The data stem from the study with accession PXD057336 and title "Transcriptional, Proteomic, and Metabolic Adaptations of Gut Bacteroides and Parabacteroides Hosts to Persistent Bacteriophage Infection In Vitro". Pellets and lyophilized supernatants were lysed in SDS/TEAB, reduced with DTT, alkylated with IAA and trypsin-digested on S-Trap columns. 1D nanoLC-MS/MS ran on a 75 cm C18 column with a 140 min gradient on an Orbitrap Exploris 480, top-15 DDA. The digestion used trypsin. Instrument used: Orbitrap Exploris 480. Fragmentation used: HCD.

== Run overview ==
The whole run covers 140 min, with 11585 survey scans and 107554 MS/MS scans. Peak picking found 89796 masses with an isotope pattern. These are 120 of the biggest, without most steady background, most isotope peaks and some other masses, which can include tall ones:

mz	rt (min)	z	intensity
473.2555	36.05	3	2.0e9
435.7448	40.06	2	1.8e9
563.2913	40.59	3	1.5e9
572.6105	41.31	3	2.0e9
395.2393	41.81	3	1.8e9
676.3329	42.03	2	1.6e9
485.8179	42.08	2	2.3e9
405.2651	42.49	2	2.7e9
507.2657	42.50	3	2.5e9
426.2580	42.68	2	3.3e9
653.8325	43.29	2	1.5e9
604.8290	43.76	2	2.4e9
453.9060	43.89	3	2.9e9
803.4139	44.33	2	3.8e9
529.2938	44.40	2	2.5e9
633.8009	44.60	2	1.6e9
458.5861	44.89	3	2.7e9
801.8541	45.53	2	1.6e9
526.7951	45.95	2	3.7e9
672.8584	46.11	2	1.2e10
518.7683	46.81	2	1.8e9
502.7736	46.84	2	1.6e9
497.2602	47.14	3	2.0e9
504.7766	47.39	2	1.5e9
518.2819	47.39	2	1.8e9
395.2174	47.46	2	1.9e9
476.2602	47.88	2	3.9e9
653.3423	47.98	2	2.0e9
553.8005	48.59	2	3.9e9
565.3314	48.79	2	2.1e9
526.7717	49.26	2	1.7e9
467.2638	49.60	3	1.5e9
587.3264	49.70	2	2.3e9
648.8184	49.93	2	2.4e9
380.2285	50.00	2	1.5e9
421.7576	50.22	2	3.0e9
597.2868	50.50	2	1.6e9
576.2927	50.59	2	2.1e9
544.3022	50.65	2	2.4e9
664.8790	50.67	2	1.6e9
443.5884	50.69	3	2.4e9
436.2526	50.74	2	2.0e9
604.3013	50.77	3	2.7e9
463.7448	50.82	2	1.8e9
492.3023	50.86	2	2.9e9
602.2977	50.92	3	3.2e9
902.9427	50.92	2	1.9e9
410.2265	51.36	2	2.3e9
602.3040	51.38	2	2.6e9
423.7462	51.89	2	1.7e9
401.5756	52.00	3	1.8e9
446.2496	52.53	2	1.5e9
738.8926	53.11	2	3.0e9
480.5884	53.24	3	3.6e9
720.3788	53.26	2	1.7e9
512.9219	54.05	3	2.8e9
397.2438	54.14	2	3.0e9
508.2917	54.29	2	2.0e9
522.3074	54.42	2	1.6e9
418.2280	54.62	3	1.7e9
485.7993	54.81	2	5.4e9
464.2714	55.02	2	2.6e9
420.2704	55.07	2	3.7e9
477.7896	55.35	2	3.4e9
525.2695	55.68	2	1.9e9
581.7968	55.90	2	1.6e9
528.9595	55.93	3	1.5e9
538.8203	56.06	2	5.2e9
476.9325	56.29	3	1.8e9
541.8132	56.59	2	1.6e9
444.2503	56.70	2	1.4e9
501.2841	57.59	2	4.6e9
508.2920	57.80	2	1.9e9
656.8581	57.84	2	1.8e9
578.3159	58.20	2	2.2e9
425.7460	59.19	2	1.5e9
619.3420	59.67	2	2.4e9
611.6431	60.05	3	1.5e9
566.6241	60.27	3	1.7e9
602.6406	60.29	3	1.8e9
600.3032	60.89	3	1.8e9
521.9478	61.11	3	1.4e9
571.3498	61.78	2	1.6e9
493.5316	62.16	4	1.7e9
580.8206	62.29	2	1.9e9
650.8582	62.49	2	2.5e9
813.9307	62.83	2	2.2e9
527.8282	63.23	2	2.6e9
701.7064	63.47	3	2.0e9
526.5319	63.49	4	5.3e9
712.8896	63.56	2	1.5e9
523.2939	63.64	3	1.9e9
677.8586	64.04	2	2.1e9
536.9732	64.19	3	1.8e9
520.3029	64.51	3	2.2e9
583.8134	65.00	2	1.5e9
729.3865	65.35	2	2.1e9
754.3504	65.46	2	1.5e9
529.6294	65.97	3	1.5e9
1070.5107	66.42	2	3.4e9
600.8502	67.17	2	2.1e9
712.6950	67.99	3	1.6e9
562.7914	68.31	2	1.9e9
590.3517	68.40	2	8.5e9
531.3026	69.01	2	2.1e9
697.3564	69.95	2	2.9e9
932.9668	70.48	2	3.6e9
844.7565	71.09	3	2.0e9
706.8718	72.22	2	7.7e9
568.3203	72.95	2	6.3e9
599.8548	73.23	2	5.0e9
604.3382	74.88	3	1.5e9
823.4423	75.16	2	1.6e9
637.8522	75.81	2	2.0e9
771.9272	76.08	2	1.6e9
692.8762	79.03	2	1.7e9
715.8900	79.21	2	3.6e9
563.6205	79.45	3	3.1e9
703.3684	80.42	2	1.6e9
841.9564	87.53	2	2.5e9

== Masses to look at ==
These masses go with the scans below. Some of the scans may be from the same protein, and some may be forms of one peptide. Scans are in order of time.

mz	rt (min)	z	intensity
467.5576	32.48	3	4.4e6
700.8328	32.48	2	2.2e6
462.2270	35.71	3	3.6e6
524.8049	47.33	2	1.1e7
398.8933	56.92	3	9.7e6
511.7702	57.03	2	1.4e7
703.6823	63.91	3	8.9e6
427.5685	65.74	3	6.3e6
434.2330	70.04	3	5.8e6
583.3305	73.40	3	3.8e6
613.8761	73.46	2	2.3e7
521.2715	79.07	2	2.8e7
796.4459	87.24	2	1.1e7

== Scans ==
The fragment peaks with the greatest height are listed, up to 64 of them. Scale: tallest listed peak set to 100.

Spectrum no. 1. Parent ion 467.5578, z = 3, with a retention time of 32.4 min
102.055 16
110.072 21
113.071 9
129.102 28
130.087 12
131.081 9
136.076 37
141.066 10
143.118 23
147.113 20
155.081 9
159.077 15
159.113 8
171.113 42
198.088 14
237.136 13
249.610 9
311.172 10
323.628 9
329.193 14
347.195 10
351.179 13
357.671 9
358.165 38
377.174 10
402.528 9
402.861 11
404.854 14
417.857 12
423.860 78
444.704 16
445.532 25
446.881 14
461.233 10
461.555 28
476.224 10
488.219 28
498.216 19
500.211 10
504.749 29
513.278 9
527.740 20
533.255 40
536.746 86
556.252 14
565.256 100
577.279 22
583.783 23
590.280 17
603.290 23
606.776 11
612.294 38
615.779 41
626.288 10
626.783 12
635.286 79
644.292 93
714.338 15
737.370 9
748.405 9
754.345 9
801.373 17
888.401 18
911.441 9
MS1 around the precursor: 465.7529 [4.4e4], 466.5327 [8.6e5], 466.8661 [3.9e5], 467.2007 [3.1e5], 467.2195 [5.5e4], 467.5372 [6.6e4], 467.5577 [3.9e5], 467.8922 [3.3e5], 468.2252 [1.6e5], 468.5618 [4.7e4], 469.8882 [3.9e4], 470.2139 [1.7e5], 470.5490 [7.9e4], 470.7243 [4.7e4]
Candidate peptides:
  IGTGPSSSHTM(ox)GPR, 99%
Protein: L-serine dehydratase (DWW10_24890, A0A412XQ25, Bacteroides intestinalis)
Peak identities: b12(2+) = 565.256, y13(2+) = 644.292, b11(2+) = 536.746, y13-18(2+) = 635.286, b2 = 171.113, y12(2+) = 615.779, y13-64(2+) = 612.294, precursor-18(3+) = 461.555, y9(2+) = 488.219, y12-64(2+) = 583.783, a2 = 143.118, y5 = 577.279, immonium H = 110.072, b11-18(2+) = 527.740, y8 = 888.401, y7 = 801.373, y8(2+) = 444.704, internal GT = 159.077, y6 = 714.338, b12-18(2+) = 556.252, y3 = 329.193, y12-18(2+) = 606.776, b4-18 = 311.172, y4 = 476.224, internal GT-18 = 141.066, y11(3+) = 377.174, y5-64 = 513.278, internal GP = 155.081, y9-64 = 911.441, y6(2+) = 357.671, y7-64 = 737.370, internal GT-28 = 131.081
Another precursor seems to contribute: VHNM(ox)M(ox)YENAEK (3+, m/z 466.53): y1 = 147.113, b2 = 237.136, y3 = 347.195, b3 = 351.179, y4 = 461.233, b4 = 498.216, y5 = 590.280

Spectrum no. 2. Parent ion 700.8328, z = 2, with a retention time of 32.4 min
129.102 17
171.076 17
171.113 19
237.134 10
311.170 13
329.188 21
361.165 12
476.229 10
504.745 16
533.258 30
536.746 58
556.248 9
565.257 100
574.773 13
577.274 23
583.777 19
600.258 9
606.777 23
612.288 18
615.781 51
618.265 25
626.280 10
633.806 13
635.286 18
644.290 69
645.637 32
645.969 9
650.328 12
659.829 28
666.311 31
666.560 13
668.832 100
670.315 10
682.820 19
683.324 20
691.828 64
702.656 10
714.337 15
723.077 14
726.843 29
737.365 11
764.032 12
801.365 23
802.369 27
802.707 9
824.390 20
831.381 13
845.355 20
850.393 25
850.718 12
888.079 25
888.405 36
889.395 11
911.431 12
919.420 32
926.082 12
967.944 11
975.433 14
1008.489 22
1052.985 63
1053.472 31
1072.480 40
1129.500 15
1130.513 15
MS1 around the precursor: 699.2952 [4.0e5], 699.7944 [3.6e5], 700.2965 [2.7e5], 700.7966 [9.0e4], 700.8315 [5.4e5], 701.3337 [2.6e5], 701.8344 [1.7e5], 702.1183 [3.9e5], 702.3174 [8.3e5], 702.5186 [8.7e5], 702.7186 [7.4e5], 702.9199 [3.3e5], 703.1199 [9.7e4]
The same neutral mass as scan 1, in a different charge state and at about the same time. The peaks in common include scan 1's b12(2+), y4, y5, y6, y7, y8, y12(2+) and y13(2+).
Candidate peptides:
  IGTGPSSSHTM(ox)GPR, 99%
Protein: L-serine dehydratase (DWW10_24890, A0A412XQ25, Bacteroides intestinalis)
Peak identities: precursor-64(2+) = 668.832, b12(2+) = 565.257, y13(2+) = 644.290, precursor-18(2+) = 691.828, b11(2+) = 536.746, y12(2+) = 615.781, b11 = 1072.480, y8 = 888.405, y5 = 577.274, y12-18(2+) = 606.777, y7 = 801.365, y10-64 = 1008.489, b4 = 329.188, b9 = 824.390, b2 = 171.113, y13-18(2+) = 635.286, y6 = 714.337, b12+i = 1130.513, b12 = 1129.500, y9 = 975.433, b4-18 = 311.170, y9-64 = 911.431, y4 = 476.229, b12-18(2+) = 556.248

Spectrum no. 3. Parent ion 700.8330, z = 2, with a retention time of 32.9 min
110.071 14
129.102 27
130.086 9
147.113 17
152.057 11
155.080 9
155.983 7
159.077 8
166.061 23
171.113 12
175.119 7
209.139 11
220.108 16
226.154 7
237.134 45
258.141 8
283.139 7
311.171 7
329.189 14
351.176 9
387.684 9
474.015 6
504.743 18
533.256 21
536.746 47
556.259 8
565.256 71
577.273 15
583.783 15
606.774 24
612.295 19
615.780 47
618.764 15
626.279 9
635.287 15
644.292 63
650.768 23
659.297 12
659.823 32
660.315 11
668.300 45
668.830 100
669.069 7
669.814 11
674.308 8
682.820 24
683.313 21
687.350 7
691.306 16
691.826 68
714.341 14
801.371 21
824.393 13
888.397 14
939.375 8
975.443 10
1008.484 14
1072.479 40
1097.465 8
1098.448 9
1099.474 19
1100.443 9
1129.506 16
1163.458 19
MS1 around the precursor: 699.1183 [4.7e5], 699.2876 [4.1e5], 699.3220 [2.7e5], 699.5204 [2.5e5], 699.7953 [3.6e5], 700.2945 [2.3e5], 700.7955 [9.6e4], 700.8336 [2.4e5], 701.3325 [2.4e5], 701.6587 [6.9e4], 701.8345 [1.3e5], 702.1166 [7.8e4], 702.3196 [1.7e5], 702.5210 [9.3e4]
The same neutral mass as scan 1, at another charge and at about the same time. The peaks in common include that scan's b12(2+), y3, y5, y6, y7, y8, y12(2+) and y13(2+).
Candidate peptides:
  IGTGPSSSHTM(ox)GPR, 99%
Protein: L-serine dehydratase (DWW10_24890, A0A412XQ25, Bacteroides intestinalis)
Peak identities: b12(2+) = 565.256, precursor-18(2+) = 691.826, y13(2+) = 644.292, y12(2+) = 615.780, b11(2+) = 536.746, b11 = 1072.479, y12-18(2+) = 606.774, y7 = 801.371, y13-64(2+) = 612.295, b12 = 1129.506, y13-18(2+) = 635.287, y12-64(2+) = 583.783, y5 = 577.273, y8 = 888.397, y3 = 329.189, y6 = 714.341, immonium H = 110.071, y10-64 = 1008.484, b9 = 824.393, b2 = 171.113, y9 = 975.443, internal GP = 155.080, y11-18(2+) = 556.259, internal GT = 159.077, y1 = 175.119, b4-18 = 311.171

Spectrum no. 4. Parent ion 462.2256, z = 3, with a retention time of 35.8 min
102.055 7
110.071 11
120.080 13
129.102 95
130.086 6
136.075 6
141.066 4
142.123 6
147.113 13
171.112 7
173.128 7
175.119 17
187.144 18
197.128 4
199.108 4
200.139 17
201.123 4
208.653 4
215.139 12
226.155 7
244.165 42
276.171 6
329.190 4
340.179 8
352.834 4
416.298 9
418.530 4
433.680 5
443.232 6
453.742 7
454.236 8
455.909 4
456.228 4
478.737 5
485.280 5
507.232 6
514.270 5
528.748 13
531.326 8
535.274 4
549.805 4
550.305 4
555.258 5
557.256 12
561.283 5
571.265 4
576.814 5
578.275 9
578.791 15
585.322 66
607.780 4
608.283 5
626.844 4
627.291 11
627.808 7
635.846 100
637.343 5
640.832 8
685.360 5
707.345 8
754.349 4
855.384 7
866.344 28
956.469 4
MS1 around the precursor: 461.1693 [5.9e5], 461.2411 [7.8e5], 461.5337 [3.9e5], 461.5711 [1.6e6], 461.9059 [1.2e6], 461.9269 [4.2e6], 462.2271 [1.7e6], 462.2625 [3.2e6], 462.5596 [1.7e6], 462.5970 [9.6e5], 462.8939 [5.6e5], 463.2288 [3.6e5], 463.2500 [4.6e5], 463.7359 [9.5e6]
Relative to scan 2, the neutral mass is about 16.00 Da lighter. Shared peaks include that scan's b2. Moved by the same mass, divided by the ion's charge: scan 2's b11(2+) to 528.748, b12(2+) to 557.256, y5 to 561.283, y12(2+) to 607.780.
Candidate peptides:
  IGTGPSSSHTMGPR, 90%
Protein: L-serine dehydratase (DWW10_24890, A0A412XQ25, Bacteroides intestinalis)
Peak identities: a3 = 244.165, y1 = 175.119, b11(2+) = 528.748, b12(2+) = 557.256, y13-18(2+) = 627.291, immonium H = 110.071, y8-17 = 855.384, b2 = 171.112, y12(2+)+i = 608.283, y5 = 561.283, y12(2+) = 607.780, precursor-18(3+) = 456.228, y3 = 329.190

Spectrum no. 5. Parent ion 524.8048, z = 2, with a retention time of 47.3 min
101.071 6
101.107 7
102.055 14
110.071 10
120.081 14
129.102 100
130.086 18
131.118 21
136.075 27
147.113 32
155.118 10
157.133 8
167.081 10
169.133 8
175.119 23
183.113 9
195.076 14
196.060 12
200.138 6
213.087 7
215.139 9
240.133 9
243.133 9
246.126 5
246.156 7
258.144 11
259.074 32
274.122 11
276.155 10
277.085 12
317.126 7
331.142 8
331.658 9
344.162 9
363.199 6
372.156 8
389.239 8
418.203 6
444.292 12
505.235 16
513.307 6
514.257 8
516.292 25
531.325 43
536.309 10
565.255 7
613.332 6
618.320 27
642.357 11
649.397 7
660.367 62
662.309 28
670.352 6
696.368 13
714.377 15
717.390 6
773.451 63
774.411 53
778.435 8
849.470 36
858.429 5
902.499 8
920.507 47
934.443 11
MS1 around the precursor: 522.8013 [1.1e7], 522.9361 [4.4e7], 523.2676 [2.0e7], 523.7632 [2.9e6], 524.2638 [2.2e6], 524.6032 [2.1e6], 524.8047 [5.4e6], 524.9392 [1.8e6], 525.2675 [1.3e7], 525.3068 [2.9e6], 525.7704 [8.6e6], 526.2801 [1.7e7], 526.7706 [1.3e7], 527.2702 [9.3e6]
Candidate peptides:
  KAAEIFLEK, 50%
  KAAELFLEK, 50%
Mass alone cannot separate the I and L versions.
Protein: L-serine dehydratase (DWW10_24890, A0A412XQ25, Bacteroides intestinalis)
Peak identities under the best match: y1-18 = 129.102, b7 = 773.451, b6 = 660.367, y8 = 920.507, y7 = 849.470, y1 = 147.113, precursor-17(2+) = 516.292, y1-17 = 130.086, immonium E = 102.055, immonium F = 120.081, y2-18 = 258.144, b6-18 = 642.357, y4 = 536.309, y2 = 276.155, b2-17 = 183.113, y6 = 778.435, b8 = 902.499, y3 = 389.239, y5 = 649.397, a1 = 101.107, b5 = 513.307, b2 = 200.138
Another precursor seems to contribute: LC(cam)GVLSGGER (2+, m/z 524.27): y1 = 175.119, b2 = 274.122, b3 = 331.142, y4 = 418.203, y5 = 505.235, y6 = 618.320, y7 = 717.390, y8 = 774.411, y9 = 934.443

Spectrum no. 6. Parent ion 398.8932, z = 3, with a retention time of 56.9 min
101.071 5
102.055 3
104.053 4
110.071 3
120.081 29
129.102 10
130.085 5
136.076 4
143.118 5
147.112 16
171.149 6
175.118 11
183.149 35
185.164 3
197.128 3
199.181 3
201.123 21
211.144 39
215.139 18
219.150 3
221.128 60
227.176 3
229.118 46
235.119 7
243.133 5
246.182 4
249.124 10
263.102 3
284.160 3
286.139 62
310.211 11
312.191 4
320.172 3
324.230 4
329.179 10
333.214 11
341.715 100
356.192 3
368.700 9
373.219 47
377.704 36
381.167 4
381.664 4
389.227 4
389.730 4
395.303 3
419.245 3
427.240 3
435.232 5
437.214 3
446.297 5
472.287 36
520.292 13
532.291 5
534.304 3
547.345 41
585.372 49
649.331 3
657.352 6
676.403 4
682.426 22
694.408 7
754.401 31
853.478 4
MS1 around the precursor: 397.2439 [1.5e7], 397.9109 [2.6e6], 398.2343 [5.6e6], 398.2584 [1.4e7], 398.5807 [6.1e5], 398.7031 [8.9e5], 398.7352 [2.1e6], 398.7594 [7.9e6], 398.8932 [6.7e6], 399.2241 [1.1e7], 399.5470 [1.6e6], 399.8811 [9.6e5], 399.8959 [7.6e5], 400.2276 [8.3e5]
Candidate peptides:
  IEVVPHTLMR, 99%
Protein: Type II toxin-antitoxin system HipA family toxin (DWX27_03590, A0A3E4KY71, Bacteroides intestinalis)
Peak identities: y6(2+) = 377.704, y6 = 754.401, a2 = 215.139, y4 = 520.292, y1 = 175.118, y5(2+) = 329.179, y6-18(2+) = 368.700, y5 = 657.352, b2 = 243.133, y9-18(2+) = 532.291, y7 = 853.478, immonium M = 104.053, y5-18(2+) = 320.172, y7(2+) = 427.240, immonium H = 110.071, y3 = 419.245, immonium E = 102.055
Another precursor seems to contribute: LPLVPTR (2+, m/z 398.26): b2 = 211.144, b3 = 324.230, y3 = 373.219, y4 = 472.287, y5 = 585.372, y6 = 682.426

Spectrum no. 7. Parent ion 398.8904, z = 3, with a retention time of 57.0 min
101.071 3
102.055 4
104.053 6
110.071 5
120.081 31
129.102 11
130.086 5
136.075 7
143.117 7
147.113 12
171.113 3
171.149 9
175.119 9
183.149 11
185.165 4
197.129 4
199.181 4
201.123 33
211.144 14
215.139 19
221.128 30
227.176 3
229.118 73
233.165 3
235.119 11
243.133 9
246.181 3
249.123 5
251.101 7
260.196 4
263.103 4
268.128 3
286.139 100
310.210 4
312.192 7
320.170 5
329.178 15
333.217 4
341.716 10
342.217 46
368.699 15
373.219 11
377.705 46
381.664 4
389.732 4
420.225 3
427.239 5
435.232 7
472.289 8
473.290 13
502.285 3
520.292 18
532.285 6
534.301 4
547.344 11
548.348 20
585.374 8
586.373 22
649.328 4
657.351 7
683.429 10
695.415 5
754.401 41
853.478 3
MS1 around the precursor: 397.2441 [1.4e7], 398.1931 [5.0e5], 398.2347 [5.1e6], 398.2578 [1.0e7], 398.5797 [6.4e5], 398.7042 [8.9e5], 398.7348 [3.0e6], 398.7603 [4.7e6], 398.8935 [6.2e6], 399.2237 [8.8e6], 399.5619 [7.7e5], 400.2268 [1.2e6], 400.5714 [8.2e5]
Same precursor as scan 6 and at about the same time. The peaks in common include scan 6's y1, y4, y5, y5(2+), y6, y6(2+), y7 and y7(2+).
Candidate peptides:
  IEVVPHTLMR, 90%
Protein: Type II toxin-antitoxin system HipA family toxin (DWX27_03590, A0A3E4KY71, Bacteroides intestinalis)
Peak identities: y6(2+) = 377.705, y6 = 754.401, a2 = 215.139, y4 = 520.292, y5(2+) = 329.178, y6-18(2+) = 368.699, y1 = 175.119, b2 = 243.133, internal VPHT = 435.232, y5 = 657.351, y9-18(2+) = 532.285, immonium M = 104.053, y7(2+) = 427.239, y5-18(2+) = 320.170, immonium H = 110.071, immonium E = 102.055, y4-18 = 502.285, y7 = 853.478

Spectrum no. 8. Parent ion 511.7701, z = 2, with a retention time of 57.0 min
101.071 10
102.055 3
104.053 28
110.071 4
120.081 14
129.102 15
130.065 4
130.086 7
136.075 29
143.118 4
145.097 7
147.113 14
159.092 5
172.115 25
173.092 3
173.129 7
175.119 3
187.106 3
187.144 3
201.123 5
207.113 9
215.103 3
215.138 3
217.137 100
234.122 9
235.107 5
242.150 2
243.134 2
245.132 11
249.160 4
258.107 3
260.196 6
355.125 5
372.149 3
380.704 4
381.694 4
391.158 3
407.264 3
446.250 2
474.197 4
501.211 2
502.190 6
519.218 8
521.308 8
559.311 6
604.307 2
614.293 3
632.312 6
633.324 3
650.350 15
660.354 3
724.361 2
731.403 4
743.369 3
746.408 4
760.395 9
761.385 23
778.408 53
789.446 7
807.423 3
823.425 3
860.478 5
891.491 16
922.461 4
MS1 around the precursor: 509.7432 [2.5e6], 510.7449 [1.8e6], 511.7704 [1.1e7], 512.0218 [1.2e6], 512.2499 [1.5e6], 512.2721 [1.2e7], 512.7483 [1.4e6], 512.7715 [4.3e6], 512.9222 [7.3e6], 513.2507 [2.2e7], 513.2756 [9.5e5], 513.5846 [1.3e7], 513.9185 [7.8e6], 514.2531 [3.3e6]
Candidate peptides:
  MIQENFIK, 99%
Protein: Long-chain fatty acid--CoA ligase (DWX27_15745, A0A3E4KYR4, Bacteroides intestinalis)
Peak identities: a2 = 217.137, y6 = 778.408, immonium M = 104.053, y6-17 = 761.385, y7 = 891.491, y5 = 650.350, y1-18 = 129.102, immonium F = 120.081, y1 = 147.113, b2 = 245.132, immonium Q = 101.071, y6-18 = 760.395, internal QENF = 519.218, y4 = 521.308, y1-17 = 130.086, y2 = 260.196, y6-18(2+) = 380.704, y3 = 407.264, internal QEN = 372.149, internal ENF = 391.158, internal QE = 258.107, y5-17 = 633.324, immonium E = 102.055, internal IQ = 242.150, y7(2+) = 446.250

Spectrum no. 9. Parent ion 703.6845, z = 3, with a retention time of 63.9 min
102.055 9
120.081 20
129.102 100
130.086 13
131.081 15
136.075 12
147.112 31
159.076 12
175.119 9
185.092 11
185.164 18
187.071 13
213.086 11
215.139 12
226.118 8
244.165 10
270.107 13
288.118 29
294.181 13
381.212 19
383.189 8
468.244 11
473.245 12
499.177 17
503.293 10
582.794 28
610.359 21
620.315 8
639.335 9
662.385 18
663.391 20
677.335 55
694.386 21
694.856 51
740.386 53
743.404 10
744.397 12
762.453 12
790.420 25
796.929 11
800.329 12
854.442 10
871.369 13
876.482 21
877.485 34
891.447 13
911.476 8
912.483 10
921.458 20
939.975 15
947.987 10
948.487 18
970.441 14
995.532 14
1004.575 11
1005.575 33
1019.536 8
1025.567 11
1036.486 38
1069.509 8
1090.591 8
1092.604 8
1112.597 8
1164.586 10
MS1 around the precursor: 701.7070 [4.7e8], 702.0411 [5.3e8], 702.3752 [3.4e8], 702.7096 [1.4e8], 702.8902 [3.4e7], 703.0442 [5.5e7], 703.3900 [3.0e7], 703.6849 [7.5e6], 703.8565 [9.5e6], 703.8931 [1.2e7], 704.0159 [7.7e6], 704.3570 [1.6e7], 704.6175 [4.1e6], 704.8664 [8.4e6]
Candidate peptides:
  ETGNDLPSLYKETSEGGLAK, 90%
Protein: L-serine dehydratase (DWW10_24890, A0A412XQ25, Bacteroides intestinalis)
Peak identities: y1-18 = 129.102, y14(2+) = 740.386, y1 = 147.112, b3 = 288.118, y11-18(2+) = 582.794, b5-18 = 499.177, y18(2+) = 939.975, y9 = 891.447, b3-18 = 270.107, y1-17 = 130.086, immonium Y = 136.075, y15(2+) = 796.929, b2-18 = 213.086, y16(2+) = 854.442, y11-18 = 1164.586, y12-18(2+) = 639.335, a1 = 102.055, y10 = 1019.536
Another precursor seems to contribute: GETLKDVPAISFK (2+, m/z 702.89): b2 = 187.071, y2 = 294.181, y3 = 381.212, y6 = 662.385, y8 = 876.482, b9 = 911.476, y9 = 1004.575

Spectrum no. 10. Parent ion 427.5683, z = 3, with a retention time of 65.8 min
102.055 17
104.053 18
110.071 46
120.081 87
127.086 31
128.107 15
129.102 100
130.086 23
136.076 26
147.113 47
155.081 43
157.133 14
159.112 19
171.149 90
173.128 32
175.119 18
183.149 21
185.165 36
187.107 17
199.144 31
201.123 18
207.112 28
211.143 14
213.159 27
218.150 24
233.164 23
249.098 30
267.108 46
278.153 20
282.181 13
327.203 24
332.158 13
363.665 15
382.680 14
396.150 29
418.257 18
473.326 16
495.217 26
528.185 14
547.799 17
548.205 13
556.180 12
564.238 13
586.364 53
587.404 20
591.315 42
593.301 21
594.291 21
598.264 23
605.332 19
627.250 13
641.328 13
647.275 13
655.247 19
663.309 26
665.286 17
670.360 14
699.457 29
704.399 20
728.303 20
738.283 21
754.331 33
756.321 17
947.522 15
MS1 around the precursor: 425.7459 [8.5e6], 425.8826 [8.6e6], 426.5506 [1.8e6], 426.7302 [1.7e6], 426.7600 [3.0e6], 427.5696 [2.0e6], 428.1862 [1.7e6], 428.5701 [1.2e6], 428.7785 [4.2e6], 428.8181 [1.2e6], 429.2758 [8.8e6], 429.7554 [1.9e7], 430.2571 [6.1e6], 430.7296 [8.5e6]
Candidate peptides:
  VSFDKVVEVMK, 99%
Protein: L-serine dehydratase (DWW10_24890, A0A412XQ25, Bacteroides intestinalis)
Peak identities: y1-18 = 129.102, immonium F = 120.081, y1 = 147.113, y10(2+) = 591.315, y1-17 = 130.086, y6 = 704.399, y2 = 278.153, a2 = 159.112, y5 = 605.332, immonium M = 104.053, immonium E = 102.055, y9(2+) = 547.799, b2 = 187.107, y8 = 947.522

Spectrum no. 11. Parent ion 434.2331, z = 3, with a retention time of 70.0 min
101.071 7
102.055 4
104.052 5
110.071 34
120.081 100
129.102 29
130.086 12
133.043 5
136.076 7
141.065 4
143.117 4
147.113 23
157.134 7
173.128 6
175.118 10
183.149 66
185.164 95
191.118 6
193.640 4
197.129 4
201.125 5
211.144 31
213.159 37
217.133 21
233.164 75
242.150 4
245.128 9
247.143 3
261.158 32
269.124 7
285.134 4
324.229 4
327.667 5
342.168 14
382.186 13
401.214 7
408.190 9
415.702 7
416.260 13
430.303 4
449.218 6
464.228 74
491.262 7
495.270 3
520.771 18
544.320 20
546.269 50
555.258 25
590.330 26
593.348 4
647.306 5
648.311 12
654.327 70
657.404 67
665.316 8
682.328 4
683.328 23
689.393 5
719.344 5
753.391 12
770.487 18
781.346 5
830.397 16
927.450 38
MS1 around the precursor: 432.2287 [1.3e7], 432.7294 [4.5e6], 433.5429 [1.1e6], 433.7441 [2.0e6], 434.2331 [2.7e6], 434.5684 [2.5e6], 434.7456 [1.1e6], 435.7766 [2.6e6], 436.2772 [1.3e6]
Candidate peptides:
  IFLPFHPNGMK, 99%
Protein: L-serine dehydratase (DWW10_24890, A0A412XQ25, Bacteroides intestinalis)
Peak identities: immonium F = 120.081, a2 = 233.164, y8(2+) = 464.228, internal LP-28 = 183.149, y5 = 546.269, y8 = 927.450, immonium H = 110.071, b2 = 261.158, internal LP = 211.144, y1-18 = 129.102, y6 = 683.328, y1 = 147.113, internal PF-28 = 217.133, y9(2+) = 520.771, y7 = 830.397, y6(2+) = 342.168, internal PFH = 382.186, y1-17 = 130.086, internal PF = 245.128, internal PNG = 269.124, y7(2+) = 415.702, y4 = 449.218, immonium M = 104.052, internal FH = 285.134, internal LPFH = 495.270

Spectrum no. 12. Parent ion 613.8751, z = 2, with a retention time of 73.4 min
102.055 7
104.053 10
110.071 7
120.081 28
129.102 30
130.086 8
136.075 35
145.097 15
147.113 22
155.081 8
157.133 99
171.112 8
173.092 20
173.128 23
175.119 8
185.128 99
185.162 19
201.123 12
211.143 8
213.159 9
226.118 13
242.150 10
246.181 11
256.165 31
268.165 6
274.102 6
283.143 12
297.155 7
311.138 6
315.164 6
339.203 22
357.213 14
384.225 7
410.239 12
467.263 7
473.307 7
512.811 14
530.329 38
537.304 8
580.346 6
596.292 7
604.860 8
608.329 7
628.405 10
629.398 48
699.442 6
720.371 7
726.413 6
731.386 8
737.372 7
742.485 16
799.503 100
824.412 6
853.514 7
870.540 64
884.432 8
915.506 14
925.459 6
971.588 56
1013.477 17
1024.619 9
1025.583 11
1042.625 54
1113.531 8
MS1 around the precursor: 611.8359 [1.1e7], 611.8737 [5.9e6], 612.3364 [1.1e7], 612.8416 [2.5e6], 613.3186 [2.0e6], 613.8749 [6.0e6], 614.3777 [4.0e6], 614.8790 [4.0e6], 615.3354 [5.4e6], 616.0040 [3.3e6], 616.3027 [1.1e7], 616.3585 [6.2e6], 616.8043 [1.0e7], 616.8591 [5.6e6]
Candidate peptides:
  ALATAGLVGNIVK, 99%
Protein: L-serine dehydratase (DWW10_24890, A0A412XQ25, Bacteroides intestinalis)
Peak identities: y8 = 799.503, b2 = 185.128, a2 = 157.133, y9 = 870.540, y10 = 971.588, y11 = 1042.625, y6 = 629.398, y5 = 530.329, b3 = 256.165, y1-18 = 129.102, y1 = 147.113, b4-18 = 339.203, internal AT = 173.092, y7 = 742.485, internal AT-28 = 145.097, y11-18(2+) = 512.811, b4 = 357.213, b5-18 = 410.239, y2 = 246.181, internal AGL = 242.150, internal LV = 213.159, y11-18 = 1024.619, internal AT-18 = 155.081, y1-17 = 130.086, internal GL = 171.112, internal LVGN = 384.225, y9-17 = 853.514, y4 = 473.307, b6-18 = 467.263, b7-18 = 580.346

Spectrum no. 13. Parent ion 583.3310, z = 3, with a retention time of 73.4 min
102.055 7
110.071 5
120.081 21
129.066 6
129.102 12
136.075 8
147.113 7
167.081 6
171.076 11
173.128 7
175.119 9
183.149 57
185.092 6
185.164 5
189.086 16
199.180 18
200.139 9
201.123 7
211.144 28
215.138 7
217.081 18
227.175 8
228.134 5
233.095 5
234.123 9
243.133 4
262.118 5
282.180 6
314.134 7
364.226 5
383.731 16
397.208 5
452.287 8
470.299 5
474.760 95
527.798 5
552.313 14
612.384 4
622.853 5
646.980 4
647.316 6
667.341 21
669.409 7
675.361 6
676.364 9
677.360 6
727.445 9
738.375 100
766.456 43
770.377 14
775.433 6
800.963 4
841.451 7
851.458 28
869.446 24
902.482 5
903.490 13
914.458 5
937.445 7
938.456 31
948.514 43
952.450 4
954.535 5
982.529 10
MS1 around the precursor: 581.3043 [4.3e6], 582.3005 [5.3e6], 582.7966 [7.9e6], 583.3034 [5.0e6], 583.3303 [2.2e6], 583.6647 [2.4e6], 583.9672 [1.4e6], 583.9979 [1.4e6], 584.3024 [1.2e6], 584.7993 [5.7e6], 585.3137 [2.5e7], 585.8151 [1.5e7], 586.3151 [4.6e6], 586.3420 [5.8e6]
Candidate peptides:
  RGLEQEGVLPGPLNLR, 90%
Protein: L-serine dehydratase (DWW10_24890, A0A412XQ25, Bacteroides intestinalis)
Peak identities: y7 = 766.456, b8 = 869.446, y7(2+) = 383.731, b7 = 770.377, b9 = 982.529, y1 = 175.119, y6 = 669.409, immonium E = 102.055, a8 = 841.451, a9 = 954.535, y5 = 612.384
Another precursor seems to contribute: TDPIADYLTR (2+, m/z 582.80): b2 = 217.081, b3 = 314.134, y4 = 552.313, y5 = 667.341, y6 = 738.375, y7 = 851.458, y8 = 948.514

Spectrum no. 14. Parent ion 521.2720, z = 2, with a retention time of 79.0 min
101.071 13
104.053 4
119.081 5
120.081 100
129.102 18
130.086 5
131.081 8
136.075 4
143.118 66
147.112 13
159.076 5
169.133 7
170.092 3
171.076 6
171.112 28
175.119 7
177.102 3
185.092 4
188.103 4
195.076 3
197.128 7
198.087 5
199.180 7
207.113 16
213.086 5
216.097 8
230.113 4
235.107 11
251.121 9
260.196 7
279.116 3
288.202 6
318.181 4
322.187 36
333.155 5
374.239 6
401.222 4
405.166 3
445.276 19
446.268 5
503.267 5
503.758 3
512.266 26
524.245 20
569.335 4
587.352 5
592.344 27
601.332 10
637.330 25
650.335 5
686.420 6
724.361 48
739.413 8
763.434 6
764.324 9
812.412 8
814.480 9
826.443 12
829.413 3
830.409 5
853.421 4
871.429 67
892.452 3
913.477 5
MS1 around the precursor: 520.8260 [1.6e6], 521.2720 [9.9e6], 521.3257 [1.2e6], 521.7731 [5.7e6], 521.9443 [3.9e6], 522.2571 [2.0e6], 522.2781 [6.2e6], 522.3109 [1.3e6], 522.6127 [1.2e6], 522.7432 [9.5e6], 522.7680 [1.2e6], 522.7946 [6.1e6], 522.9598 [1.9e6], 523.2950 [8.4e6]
Candidate peptides:
  AVFSLSDFR, 99%
Protein: Long-chain fatty acid--CoA ligase (DWX27_15745, A0A3E4KYR4, Bacteroides intestinalis)
Peak identities: immonium F = 120.081, y7 = 871.429, a2 = 143.118, y6 = 724.361, y2 = 322.187, b2 = 171.112, precursor-18(2+) = 512.266, y5 = 637.330, y4 = 524.245, internal FS-28 = 207.113, internal FS = 235.107, y1 = 175.119, y7-18 = 853.421, b3 = 318.181

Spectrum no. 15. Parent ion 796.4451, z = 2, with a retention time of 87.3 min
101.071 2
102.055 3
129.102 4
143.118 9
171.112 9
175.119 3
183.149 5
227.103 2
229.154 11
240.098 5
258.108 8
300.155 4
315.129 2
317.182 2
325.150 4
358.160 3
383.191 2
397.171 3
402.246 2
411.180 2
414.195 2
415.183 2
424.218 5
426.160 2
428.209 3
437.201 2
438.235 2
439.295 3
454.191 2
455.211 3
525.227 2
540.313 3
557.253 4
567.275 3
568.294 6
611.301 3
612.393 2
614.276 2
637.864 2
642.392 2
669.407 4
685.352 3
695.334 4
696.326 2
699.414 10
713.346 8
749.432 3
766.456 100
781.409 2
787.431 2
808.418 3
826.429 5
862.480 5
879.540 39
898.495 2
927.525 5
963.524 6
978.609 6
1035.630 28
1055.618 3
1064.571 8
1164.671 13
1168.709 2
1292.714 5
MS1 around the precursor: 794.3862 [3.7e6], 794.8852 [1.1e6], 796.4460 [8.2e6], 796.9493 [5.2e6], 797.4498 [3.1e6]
Compared with scan 13, the neutral mass is about 156.10 Da lighter. The peaks in common include that scan's y1, y6 and y7. Moved by the same mass: that scan's b7 to 614.276 (b6 here), b8 to 713.346 (b7 here), b9 to 826.429 (b8 here).
Candidate peptides:
  GLEQEGVLPGPLNLR, 99%
Protein: L-serine dehydratase (DWW10_24890, A0A412XQ25, Bacteroides intestinalis)
Peak identities: y7 = 766.456, y8 = 879.540, y10 = 1035.630, y11 = 1164.671, a2 = 143.118, b2 = 171.112, b7 = 713.346, internal EQ = 258.108, y9 = 978.609, internal EQ-18 = 240.098, b8 = 826.429, b3 = 300.155, y6 = 669.407, b7-18 = 695.334, b5 = 557.253, y1 = 175.119, a7 = 685.352, b4 = 428.209, y7-17 = 749.432, b8-18 = 808.418, immonium E = 102.055, b7-17 = 696.326, immonium Q = 101.071, y12-18(2+) = 637.864, internal QEGV = 414.195, y3 = 402.246, b6 = 614.276, precursor-18(2+) = 787.431, internal QEG = 315.129
Another precursor seems to contribute: AVEDLTTYPSILGGR (2+, m/z 796.42): b4 = 415.183, y7 = 699.414, y8 = 862.480, y9 = 963.524, y10 = 1064.571

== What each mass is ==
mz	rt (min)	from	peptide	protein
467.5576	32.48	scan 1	IGTGPSSSHTM(ox)GPR	L-serine dehydratase (A0A412XQ25)
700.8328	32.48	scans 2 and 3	IGTGPSSSHTM(ox)GPR	L-serine dehydratase (A0A412XQ25)
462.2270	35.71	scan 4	IGTGPSSSHTMGPR	L-serine dehydratase (A0A412XQ25)
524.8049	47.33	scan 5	KAAEIFLEK (I or L uncertain)	L-serine dehydratase (A0A412XQ25)
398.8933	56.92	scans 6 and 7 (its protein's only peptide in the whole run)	IEVVPHTLMR	Type II toxin-antitoxin system HipA family toxin (A0A3E4KY71) (rests on one peptide)
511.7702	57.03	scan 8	MIQENFIK	Long-chain fatty acid--CoA ligase (A0A3E4KYR4)
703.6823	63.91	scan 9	ETGNDLPSLYKETSEGGLAK	L-serine dehydratase (A0A412XQ25)
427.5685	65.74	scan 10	VSFDKVVEVMK	L-serine dehydratase (A0A412XQ25)
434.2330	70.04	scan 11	IFLPFHPNGMK	L-serine dehydratase (A0A412XQ25)
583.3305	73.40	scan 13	RGLEQEGVLPGPLNLR	L-serine dehydratase (A0A412XQ25)
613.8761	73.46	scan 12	ALATAGLVGNIVK	L-serine dehydratase (A0A412XQ25)
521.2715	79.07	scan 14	AVFSLSDFR	Long-chain fatty acid--CoA ligase (A0A3E4KYR4)
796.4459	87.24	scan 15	GLEQEGVLPGPLNLR	L-serine dehydratase (A0A412XQ25)

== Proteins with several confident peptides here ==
- Scans 1, 2, 3, 4, 5, 9, 10, 11, 12, 13 and 15: 8 peptides of L-serine dehydratase (DWW10_24890, A0A412XQ25, Bacteroides intestinalis). These scans cover residues 10-32, 78-88, 176-191, 264-276 and 368-398 of its 405 residues.
- Scans 8 and 14: 2 peptides of Long-chain fatty acid--CoA ligase (DWX27_15745, A0A3E4KYR4, Bacteroides intestinalis). These scans cover residues 1-8 and 127-135 of its 557 residues.